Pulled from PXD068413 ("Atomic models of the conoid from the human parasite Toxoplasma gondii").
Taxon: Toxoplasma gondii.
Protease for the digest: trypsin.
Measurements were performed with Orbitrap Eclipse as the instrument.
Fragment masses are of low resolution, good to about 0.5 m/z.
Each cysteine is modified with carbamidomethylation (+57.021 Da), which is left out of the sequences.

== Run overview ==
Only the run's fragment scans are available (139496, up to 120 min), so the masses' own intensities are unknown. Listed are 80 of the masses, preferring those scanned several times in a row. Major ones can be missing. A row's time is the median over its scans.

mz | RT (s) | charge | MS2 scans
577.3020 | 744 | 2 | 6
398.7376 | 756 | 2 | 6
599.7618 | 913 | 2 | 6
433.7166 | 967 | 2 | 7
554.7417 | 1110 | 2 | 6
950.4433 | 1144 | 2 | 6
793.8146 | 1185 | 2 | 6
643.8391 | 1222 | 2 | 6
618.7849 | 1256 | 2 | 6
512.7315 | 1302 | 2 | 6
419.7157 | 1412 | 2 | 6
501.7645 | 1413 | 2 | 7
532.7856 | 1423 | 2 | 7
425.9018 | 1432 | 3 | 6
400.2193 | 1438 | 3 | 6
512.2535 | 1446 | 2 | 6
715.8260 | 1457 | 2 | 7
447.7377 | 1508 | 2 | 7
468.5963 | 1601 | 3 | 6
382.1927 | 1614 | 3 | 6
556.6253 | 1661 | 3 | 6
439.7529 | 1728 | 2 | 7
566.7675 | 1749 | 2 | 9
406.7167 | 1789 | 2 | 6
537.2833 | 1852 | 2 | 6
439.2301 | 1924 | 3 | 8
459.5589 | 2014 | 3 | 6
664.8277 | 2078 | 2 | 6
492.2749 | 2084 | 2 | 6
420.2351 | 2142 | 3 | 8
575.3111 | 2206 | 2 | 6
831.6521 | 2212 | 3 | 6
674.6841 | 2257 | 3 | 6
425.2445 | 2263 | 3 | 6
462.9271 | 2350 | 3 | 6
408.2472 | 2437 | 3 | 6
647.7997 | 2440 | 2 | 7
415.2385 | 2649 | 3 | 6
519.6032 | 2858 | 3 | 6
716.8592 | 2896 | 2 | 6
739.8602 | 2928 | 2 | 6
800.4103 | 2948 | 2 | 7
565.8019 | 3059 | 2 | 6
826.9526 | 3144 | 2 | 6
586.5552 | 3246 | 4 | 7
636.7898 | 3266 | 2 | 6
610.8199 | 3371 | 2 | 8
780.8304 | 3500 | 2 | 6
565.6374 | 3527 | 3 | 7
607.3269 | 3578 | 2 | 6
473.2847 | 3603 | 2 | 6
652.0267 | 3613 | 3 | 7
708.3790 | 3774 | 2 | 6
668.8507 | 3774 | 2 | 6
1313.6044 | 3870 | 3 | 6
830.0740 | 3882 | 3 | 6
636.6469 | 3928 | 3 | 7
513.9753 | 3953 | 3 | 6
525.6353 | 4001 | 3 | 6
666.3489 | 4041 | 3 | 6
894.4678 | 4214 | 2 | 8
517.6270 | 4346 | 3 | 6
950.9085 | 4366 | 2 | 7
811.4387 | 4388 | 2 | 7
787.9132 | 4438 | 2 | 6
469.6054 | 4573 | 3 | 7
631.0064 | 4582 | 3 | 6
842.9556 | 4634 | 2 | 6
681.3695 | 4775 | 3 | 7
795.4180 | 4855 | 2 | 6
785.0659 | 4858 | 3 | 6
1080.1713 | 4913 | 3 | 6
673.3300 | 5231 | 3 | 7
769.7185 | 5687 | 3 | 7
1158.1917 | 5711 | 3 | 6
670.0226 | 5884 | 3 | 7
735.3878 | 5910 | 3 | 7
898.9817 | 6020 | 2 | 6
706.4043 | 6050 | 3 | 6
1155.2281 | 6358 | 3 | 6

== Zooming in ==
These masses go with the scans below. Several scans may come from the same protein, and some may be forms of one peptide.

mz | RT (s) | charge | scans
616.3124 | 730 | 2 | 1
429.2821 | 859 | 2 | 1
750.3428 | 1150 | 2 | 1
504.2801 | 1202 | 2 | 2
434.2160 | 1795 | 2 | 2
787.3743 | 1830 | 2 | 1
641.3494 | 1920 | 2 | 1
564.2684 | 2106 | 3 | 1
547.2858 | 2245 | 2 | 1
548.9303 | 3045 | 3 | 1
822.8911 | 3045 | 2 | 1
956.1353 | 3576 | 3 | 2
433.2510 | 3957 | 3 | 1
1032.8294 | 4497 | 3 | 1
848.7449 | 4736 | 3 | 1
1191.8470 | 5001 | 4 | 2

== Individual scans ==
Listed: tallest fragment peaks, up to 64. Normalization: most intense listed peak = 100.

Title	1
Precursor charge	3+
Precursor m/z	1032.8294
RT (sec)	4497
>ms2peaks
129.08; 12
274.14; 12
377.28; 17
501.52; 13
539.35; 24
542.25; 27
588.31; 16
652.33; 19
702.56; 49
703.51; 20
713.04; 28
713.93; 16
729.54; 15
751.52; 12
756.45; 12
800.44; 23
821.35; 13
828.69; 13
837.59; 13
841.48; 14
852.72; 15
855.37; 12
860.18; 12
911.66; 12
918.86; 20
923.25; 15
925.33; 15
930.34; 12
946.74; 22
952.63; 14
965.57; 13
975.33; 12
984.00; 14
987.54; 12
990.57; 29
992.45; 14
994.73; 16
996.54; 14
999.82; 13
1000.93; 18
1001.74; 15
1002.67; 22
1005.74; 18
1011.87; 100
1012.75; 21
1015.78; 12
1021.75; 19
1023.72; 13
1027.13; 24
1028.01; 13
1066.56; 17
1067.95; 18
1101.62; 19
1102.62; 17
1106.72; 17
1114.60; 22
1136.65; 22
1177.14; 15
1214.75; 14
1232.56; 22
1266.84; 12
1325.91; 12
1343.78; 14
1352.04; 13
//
Possible sequences: {"AGSPEKETSDVIELTDGNFNQLVM[Oxidation]KDDK": 0.90}
Protein: protein disulfide-isomerase (TGME49_249270, S8G9U7)
Labelled peaks: 377.28 (y3); 652.33 (y5); 751.52 (y6); 992.45 (y8); 1106.72 (y9); 713.04 (y12++); 129.08 (b2); 800.44 (b8); 1002.67 (b10); 1101.62 (b11); 1343.78 (b13); 702.56 (b20+++); 1027.13 (precursor-H2O+++)

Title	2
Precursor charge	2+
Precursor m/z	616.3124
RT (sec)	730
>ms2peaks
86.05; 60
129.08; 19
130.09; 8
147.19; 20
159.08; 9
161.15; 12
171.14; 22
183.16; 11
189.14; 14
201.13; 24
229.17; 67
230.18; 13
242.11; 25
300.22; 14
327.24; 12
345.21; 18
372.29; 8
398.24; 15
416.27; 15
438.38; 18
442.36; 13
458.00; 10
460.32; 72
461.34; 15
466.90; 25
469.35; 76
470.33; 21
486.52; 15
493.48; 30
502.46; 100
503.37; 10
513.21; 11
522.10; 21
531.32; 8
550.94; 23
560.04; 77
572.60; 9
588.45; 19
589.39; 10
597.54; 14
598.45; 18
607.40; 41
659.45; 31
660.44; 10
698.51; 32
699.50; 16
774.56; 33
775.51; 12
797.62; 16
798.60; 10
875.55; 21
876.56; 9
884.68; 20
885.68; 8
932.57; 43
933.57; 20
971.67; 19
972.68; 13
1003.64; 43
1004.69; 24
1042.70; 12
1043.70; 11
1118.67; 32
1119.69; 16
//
Possible sequences: {"IDAGTDAKPSEK": 0.99}
Protein: protein disulfide-isomerase (TGME49_249270, S8G9U7)
Labelled peaks: 147.19 (y1); 460.32 (y4); 588.45 (y5); 659.45 (y6); 774.56 (y7); 875.55 (y8); 438.38 (y8++); 932.57 (y9); 466.90 (y9++); 1003.64 (y10); 502.46 (y10++); 1118.67 (y11); 560.04 (y11++); 229.17 (b2); 300.22 (b3); 442.36 (y4-H2O); 201.13 (a2); 607.40 (precursor-H2O++); 461.34 (y4 13C); 589.39 (y5 13C); 660.44 (y6 13C); 775.51 (y7 13C); 876.56 (y8 13C); 933.57 (y9 13C); 1004.69 (y10 13C); 1119.69 (y11 13C)

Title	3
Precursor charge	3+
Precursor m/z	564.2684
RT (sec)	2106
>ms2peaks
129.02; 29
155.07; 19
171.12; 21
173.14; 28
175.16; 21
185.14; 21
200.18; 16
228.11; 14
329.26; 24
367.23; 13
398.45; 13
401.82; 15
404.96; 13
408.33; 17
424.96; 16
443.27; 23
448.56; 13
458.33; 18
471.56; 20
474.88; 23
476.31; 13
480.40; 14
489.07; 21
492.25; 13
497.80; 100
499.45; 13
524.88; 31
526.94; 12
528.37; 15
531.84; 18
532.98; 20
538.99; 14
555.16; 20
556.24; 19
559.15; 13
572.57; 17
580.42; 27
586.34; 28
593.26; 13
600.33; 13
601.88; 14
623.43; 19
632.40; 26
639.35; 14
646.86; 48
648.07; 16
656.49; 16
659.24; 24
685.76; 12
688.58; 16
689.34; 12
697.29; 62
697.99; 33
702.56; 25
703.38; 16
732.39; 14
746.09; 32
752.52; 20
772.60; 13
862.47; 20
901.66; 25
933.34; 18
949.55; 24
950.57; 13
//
Possible sequences: {"EAPTDEVSFEKEPGR": 0.99}
Protein: Nrap protein (TGME49_207720, S8GKT4)
Labelled peaks: 175.16 (y1); 329.26 (y3); 458.33 (y4); 586.34 (y5); 862.47 (y7); 949.55 (y8); 524.88 (y9++); 646.86 (y11++); 697.29 (y12++); 746.09 (y13++); 497.80 (y13+++); 489.07 (b9++); 173.14 (a2); 950.57 (y8 13C)

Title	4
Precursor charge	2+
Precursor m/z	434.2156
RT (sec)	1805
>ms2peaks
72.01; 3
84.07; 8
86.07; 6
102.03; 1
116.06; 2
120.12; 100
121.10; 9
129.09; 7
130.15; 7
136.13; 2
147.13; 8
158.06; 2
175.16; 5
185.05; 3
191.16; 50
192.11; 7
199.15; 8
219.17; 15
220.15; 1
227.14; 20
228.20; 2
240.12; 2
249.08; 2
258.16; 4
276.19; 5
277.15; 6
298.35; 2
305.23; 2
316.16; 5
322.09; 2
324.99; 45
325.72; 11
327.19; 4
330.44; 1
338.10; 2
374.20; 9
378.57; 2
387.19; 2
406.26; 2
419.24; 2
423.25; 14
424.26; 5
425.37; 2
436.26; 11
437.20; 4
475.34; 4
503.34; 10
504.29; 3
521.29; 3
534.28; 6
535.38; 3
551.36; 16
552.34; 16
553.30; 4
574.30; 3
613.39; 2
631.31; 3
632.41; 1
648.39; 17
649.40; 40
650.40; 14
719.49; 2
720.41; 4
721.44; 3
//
Possible sequences: {"FAPEFEK": 0.95}
Protein: protein disulfide-isomerase (TGME49_249270, S8G9U7)
Labelled peaks: 147.13 (y1); 276.19 (y2); 423.25 (y3); 552.34 (y4); 649.40 (y5); 324.99 (y5++); 720.41 (y6); 219.17 (b2); 316.16 (b3); 129.09 (y1-H2O); 258.16 (y2-H2O); 406.26 (y3-NH3); 534.28 (y4-H2O); 631.31 (y5-H2O); 574.30 (b5-H2O); 191.16 (a2); 424.26 (y3 13C); 553.30 (y4 13C); 650.40 (y5 13C)

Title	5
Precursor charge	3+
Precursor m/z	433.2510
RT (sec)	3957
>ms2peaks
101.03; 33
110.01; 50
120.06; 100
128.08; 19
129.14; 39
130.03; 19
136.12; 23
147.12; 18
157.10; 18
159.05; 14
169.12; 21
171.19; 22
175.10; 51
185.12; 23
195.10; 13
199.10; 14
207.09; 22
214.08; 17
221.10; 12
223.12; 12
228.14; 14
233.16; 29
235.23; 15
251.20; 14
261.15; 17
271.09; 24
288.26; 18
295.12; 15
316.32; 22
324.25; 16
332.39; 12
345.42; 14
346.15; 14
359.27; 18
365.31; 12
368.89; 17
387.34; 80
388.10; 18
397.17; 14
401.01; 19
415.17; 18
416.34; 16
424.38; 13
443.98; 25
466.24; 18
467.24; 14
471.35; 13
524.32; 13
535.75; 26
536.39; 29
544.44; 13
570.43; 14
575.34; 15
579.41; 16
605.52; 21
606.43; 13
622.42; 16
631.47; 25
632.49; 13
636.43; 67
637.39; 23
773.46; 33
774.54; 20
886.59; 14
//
Possible sequences: {"GAVALLHGLGSFR": 0.99}
Protein: TLD protein (TGME49_237280, S8G4L8)
Labelled peaks: 175.10 (y1); 466.24 (y4); 579.41 (y5); 636.43 (y6); 773.46 (y7); 387.34 (y7++); 886.59 (y8); 443.98 (y8++); 129.14 (b2); 228.14 (b3); 101.03 (a2); 110.01 (imm(H)); 120.06 (imm(F)); 637.39 (y6 13C); 774.54 (y7 13C)

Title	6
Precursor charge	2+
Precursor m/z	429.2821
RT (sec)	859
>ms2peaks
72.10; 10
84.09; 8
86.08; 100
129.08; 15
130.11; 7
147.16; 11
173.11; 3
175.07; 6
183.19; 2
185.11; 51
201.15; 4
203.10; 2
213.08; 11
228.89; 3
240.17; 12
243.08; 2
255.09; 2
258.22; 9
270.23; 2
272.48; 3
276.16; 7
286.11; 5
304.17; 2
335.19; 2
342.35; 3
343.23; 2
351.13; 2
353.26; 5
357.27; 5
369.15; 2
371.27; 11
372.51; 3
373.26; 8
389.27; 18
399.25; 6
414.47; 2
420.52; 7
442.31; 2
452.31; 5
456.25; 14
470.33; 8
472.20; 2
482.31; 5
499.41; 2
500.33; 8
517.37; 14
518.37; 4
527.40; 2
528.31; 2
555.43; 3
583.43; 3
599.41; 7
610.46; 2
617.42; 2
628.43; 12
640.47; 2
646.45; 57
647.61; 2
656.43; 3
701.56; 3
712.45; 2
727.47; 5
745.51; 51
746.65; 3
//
Possible sequences: unknown

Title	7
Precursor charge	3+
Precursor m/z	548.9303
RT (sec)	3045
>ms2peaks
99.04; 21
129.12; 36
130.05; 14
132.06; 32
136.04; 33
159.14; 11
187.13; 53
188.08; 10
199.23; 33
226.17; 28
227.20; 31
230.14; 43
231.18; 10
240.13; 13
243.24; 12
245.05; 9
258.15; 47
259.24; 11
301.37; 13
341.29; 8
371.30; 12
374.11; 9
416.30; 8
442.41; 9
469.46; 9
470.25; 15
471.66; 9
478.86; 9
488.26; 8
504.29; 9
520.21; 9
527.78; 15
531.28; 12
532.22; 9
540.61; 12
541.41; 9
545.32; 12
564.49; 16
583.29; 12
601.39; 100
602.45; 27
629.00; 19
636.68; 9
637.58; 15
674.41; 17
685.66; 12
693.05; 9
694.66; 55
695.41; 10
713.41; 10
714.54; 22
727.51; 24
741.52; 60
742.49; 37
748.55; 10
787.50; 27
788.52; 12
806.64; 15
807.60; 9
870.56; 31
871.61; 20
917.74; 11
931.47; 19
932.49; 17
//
Possible sequences: {"AWDGKDEELPKDEL": 0.99}
Protein: protein disulfide-isomerase (TGME49_249270, S8G9U7)
Labelled peaks: 132.06 (y1); 504.29 (y4); 601.39 (y5); 301.37 (y5++); 714.54 (y6); 694.66 (y12++); 787.50 (y13++); 258.15 (b2); 931.47 (b8); 693.05 (b12++); 243.24 (y2-H2O); 240.13 (b2-H2O); 748.55 (b13-H2O++); 230.14 (a2); 159.14 (imm(W)); 602.45 (y5 13C)

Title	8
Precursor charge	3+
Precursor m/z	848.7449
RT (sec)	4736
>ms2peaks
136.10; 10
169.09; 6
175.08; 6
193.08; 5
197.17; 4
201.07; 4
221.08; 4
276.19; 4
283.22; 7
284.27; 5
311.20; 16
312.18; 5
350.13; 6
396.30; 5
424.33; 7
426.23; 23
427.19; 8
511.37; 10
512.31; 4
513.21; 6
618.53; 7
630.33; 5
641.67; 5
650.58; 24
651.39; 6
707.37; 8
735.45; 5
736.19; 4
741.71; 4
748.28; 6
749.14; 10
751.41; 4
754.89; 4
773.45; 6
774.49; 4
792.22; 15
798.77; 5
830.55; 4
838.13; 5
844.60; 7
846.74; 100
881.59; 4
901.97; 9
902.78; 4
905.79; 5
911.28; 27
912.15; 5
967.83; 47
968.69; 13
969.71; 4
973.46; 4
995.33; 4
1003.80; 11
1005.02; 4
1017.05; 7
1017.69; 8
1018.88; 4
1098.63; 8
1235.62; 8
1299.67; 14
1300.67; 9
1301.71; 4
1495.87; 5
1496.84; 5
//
Possible sequences: {"YFDLPVNISPVPASAEAGAEHGM[Oxidation]R": 0.90}
Protein: Nrap protein (TGME49_207720, S8GKT4)
Labelled peaks: 175.08 (y1); 773.45 (y7); 844.60 (y8); 973.46 (y9); 1299.67 (y13); 650.58 (y13++); 1495.87 (y15); 792.22 (y16++); 1003.80 (y20++); 311.20 (b2); 426.23 (b3); 735.45 (b6); 283.22 (a2); 511.37 (a4); 136.10 (imm(Y)); 427.19 (b3 13C); 1300.67 (y13 13C); 1496.84 (y15 13C)

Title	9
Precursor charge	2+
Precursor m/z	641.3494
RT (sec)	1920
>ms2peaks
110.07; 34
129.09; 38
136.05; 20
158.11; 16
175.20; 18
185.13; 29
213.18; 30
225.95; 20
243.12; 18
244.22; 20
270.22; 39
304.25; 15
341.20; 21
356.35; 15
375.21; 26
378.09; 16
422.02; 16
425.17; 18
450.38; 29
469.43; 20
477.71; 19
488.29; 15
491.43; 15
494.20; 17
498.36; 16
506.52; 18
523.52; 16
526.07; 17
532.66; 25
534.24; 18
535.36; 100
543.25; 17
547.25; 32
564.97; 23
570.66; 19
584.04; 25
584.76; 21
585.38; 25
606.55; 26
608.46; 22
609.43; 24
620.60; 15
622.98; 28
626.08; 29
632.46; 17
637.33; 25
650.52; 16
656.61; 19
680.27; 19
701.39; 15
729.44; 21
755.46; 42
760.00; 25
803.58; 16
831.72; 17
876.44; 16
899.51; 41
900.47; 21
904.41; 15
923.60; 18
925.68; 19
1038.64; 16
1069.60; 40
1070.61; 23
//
Possible sequences: {"LVGLGSHAGDSLR": 0.99}
Protein: Nrap protein (TGME49_207720, S8GKT4)
Labelled peaks: 175.20 (y1); 375.21 (y3); 547.25 (y5); 755.46 (y7); 899.51 (y9); 450.38 (y9++); 1069.60 (y11); 535.36 (y11++); 213.18 (b2); 270.22 (b3); 158.11 (y1-NH3); 185.13 (a2); 632.46 (precursor-H2O++); 110.07 (imm(H)); 900.47 (y9 13C); 1070.61 (y11 13C)

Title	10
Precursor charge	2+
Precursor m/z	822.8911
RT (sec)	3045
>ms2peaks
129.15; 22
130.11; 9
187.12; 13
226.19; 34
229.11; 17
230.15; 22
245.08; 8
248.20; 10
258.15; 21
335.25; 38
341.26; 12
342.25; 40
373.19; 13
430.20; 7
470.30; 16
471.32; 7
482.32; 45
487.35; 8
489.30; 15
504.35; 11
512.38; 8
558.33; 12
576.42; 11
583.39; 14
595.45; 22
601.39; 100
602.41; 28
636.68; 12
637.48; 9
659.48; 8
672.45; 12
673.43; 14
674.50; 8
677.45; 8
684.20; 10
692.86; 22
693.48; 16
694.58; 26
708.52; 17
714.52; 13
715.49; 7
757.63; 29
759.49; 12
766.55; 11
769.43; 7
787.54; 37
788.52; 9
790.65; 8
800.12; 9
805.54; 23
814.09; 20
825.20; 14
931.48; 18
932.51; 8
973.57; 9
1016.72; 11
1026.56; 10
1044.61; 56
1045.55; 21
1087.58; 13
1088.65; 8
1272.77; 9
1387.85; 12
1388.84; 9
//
The same neutral mass as scan 7, at another charge and at about the same time. Recurring here: scan 7's b2, b8, y4, y5, y6, y12++ and y13++.
Possible sequences: {"AWDGKDEELPKDEL": 0.99}
Protein: protein disulfide-isomerase (TGME49_249270, S8G9U7)
Labelled peaks: 504.35 (y4); 601.39 (y5); 714.52 (y6); 1087.58 (y9); 1272.77 (y11); 1387.85 (y12); 694.58 (y12++); 787.54 (y13++); 258.15 (b2); 373.19 (b3); 430.20 (b4); 558.33 (b5); 673.43 (b6); 931.48 (b8); 1044.61 (b9); 757.63 (b13++); 487.35 (y4-NH3); 583.39 (y5-H2O); 1026.56 (b9-H2O); 230.15 (a2); 814.09 (precursor-H2O++); 602.41 (y5 13C); 715.49 (y6 13C); 932.51 (b8 13C); 1045.55 (b9 13C); 1088.65 (y9 13C); 1388.84 (y12 13C)

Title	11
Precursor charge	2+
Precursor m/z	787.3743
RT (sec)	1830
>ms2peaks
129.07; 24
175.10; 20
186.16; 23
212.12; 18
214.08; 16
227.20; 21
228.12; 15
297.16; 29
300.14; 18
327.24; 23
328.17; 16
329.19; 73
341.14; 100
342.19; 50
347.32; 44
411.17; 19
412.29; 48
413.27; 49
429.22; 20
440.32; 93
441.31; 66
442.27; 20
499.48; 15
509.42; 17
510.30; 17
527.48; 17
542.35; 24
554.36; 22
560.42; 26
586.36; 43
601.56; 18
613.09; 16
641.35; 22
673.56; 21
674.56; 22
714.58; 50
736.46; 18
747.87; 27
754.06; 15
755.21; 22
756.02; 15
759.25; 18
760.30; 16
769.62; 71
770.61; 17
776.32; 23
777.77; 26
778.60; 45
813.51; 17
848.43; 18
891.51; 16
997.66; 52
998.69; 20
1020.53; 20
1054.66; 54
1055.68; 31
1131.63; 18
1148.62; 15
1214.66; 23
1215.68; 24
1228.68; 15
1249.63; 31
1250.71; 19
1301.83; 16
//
Possible sequences: {"GSGASCGPSVQGSLPGR": 0.99}
Protein: Nrap protein (TGME49_207720, S8GKT4)
Labelled peaks: 175.10 (y1); 329.19 (y3); 586.36 (y6); 714.58 (y7); 813.51 (y8); 997.66 (y10); 499.48 (y10++); 1054.66 (y11); 1214.66 (y12); 1301.83 (y13); 1228.68 (b14-NH3); 778.60 (precursor-H2O++); 998.69 (y10 13C); 1055.68 (y11 13C)

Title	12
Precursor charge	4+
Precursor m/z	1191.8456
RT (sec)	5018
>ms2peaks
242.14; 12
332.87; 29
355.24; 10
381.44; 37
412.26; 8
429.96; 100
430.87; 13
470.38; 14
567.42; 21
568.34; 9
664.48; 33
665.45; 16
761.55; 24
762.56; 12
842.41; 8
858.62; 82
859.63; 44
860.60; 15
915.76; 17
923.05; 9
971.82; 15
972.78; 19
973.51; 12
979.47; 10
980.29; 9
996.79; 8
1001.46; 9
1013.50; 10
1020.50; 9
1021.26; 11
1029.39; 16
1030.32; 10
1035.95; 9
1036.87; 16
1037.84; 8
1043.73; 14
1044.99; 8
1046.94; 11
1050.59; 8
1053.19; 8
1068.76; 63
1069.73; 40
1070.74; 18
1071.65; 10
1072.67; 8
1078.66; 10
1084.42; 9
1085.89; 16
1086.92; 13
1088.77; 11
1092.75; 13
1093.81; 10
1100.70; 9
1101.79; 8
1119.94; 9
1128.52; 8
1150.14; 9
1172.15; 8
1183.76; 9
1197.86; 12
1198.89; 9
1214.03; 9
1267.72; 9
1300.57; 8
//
Possible sequences: unidentified

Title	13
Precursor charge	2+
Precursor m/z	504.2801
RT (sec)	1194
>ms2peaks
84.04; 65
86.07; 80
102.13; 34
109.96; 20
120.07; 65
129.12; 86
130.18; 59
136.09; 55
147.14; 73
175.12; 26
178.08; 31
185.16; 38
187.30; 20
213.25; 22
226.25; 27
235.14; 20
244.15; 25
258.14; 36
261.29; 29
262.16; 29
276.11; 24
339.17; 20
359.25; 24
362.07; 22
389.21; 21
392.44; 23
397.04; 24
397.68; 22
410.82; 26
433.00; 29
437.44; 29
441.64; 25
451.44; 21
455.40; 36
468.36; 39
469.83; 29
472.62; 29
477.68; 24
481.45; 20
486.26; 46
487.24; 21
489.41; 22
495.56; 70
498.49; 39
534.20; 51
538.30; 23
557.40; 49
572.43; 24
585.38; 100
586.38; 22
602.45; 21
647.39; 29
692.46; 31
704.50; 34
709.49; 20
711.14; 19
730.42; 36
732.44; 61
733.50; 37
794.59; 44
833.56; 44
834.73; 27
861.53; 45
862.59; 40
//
Possible sequences: no confident match

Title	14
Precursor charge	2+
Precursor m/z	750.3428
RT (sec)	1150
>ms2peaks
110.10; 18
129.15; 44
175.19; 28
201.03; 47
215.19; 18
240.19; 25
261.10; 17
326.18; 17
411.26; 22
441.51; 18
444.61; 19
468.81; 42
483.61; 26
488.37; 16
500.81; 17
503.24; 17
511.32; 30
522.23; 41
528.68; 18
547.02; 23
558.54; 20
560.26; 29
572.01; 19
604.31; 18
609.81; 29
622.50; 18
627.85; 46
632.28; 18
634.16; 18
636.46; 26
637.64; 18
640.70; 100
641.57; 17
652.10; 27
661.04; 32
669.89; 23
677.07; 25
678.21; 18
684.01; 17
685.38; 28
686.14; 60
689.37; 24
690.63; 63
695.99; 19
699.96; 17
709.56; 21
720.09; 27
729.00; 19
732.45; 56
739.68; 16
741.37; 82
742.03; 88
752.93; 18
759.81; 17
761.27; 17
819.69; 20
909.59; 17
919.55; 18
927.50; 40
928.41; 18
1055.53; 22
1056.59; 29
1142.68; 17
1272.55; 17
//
Possible sequences: {"DIESGAGETPVCHK": 0.99}
Protein: GPR180/TMEM145 transmembrane domain-containing protein (TGME49_233760, S8F2A3)
Labelled peaks: 927.50 (y8); 1055.53 (y10); 1142.68 (y11); 572.01 (y11++); 636.46 (y12++); 1056.59 (b11); 129.15 (y1-H2O); 622.50 (y5-H2O); 201.03 (a2); 110.10 (imm(H)); 928.41 (y8 13C)

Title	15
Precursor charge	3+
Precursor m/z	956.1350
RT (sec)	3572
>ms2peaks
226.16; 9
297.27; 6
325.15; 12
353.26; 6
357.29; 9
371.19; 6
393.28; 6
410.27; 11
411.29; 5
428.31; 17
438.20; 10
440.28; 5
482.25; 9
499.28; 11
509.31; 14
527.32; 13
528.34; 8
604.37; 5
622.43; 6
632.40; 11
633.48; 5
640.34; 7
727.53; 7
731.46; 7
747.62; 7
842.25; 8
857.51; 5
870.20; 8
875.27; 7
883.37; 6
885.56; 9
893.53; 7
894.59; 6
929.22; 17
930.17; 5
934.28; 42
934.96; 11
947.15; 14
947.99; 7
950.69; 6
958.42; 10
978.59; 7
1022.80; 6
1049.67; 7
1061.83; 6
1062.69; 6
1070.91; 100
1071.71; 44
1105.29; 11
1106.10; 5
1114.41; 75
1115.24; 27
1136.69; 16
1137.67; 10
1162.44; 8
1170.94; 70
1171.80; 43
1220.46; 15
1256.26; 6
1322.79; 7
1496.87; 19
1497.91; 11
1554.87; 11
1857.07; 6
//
Possible sequences: {"SDGPAVLSPSVSSSVSSSVSSSKDEGTLGR": 0.99}
Protein: Nrap protein (TGME49_207720, S8GKT4)
Labelled peaks: 632.40 (y6); 747.62 (y7); 438.20 (y8++); 1049.67 (y10); 1136.69 (y11); 1322.79 (y13); 1496.87 (y15); 842.25 (y17++); 885.56 (y18++); 1857.07 (y19); 929.22 (y19++); 978.59 (y20++); 1070.91 (y22++); 1114.41 (y23++); 1170.94 (y24++); 1220.46 (y25++); 870.20 (y27+++); 357.29 (b4); 428.31 (b5); 527.32 (b6); 640.34 (b7); 727.53 (b8); 1061.83 (y22-H2O++); 1105.29 (y23-H2O++); 410.27 (b5-H2O); 509.31 (b6-H2O); 622.43 (b7-H2O); 893.53 (b10-H2O); 499.28 (a6); 633.48 (y6 13C); 1137.67 (y11 13C); 1497.91 (y15 13C)

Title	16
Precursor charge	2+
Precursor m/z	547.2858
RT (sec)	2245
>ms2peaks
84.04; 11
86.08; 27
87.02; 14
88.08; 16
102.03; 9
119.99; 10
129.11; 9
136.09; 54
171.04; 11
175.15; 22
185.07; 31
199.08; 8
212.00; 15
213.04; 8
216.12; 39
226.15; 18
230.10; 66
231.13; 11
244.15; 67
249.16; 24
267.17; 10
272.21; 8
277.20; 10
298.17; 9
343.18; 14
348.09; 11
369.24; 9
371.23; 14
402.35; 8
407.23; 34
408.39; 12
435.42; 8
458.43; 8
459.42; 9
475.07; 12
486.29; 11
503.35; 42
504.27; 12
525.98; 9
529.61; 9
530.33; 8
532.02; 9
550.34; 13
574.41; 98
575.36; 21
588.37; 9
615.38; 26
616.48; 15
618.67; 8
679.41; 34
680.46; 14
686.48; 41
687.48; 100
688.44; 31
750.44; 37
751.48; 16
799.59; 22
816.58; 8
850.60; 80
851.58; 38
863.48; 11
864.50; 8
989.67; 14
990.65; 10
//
Possible sequences: {"NEYLATLNR": 0.95}
Protein: protein disulfide-isomerase (TGME49_249270, S8G9U7)
Labelled peaks: 175.15 (y1); 402.35 (y3); 503.35 (y4); 574.41 (y5); 687.48 (y6); 850.60 (y7); 244.15 (b2); 407.23 (b3); 272.21 (y2-NH3); 486.29 (y4-NH3); 226.15 (b2-H2O); 216.12 (a2); 86.08 (imm(L/I)); 136.09 (imm(Y)); 408.39 (b3 13C); 504.27 (y4 13C); 575.36 (y5 13C); 688.44 (y6 13C); 851.58 (y7 13C)

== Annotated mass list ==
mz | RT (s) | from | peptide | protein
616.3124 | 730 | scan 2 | IDAGTDAKPSEK | protein disulfide-isomerase (S8G9U7)
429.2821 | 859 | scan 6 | unassigned | -
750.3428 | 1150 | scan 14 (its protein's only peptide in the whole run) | DIESGAGETPVCHK | GPR180/TMEM145 transmembrane domain-containing protein (S8F2A3) (rests on one peptide)
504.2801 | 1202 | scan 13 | unassigned | -
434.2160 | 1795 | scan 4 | FAPEFEK | protein disulfide-isomerase (S8G9U7)
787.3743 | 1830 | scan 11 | GSGASCGPSVQGSLPGR | Nrap protein (S8GKT4)
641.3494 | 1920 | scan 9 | LVGLGSHAGDSLR | Nrap protein (S8GKT4)
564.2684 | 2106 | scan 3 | EAPTDEVSFEKEPGR | Nrap protein (S8GKT4)
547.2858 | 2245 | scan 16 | NEYLATLNR | protein disulfide-isomerase (S8G9U7)
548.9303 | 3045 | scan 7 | AWDGKDEELPKDEL | protein disulfide-isomerase (S8G9U7)
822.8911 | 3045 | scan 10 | AWDGKDEELPKDEL | protein disulfide-isomerase (S8G9U7)
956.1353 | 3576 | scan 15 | SDGPAVLSPSVSSSVSSSVSSSKDEGTLGR | Nrap protein (S8GKT4)
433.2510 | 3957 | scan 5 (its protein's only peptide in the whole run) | GAVALLHGLGSFR | TLD protein (S8G4L8) (rests on one peptide)
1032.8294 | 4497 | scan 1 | AGSPEKETSDVIELTDGNFNQLVM[Oxidation]KDDK | protein disulfide-isomerase (S8G9U7)
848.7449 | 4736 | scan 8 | YFDLPVNISPVPASAEAGAEHGM[Oxidation]R | Nrap protein (S8GKT4)
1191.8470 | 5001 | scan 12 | unassigned | -

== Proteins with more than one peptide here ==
- Scans 1, 2, 4, 7, 10 and 16: 5 peptides of protein disulfide-isomerase (TGME49_249270, S8G9U7). These scans cover residues 186-192, 268-307, 439-447 and 534-547 of its 547 residues.
- Scans 3, 8, 9, 11 and 15: 5 peptides of Nrap protein (TGME49_207720, S8GKT4). These scans cover residues 11-27, 170-184, 550-579, 1064-1087 and 1184-1196 of its 1628 residues.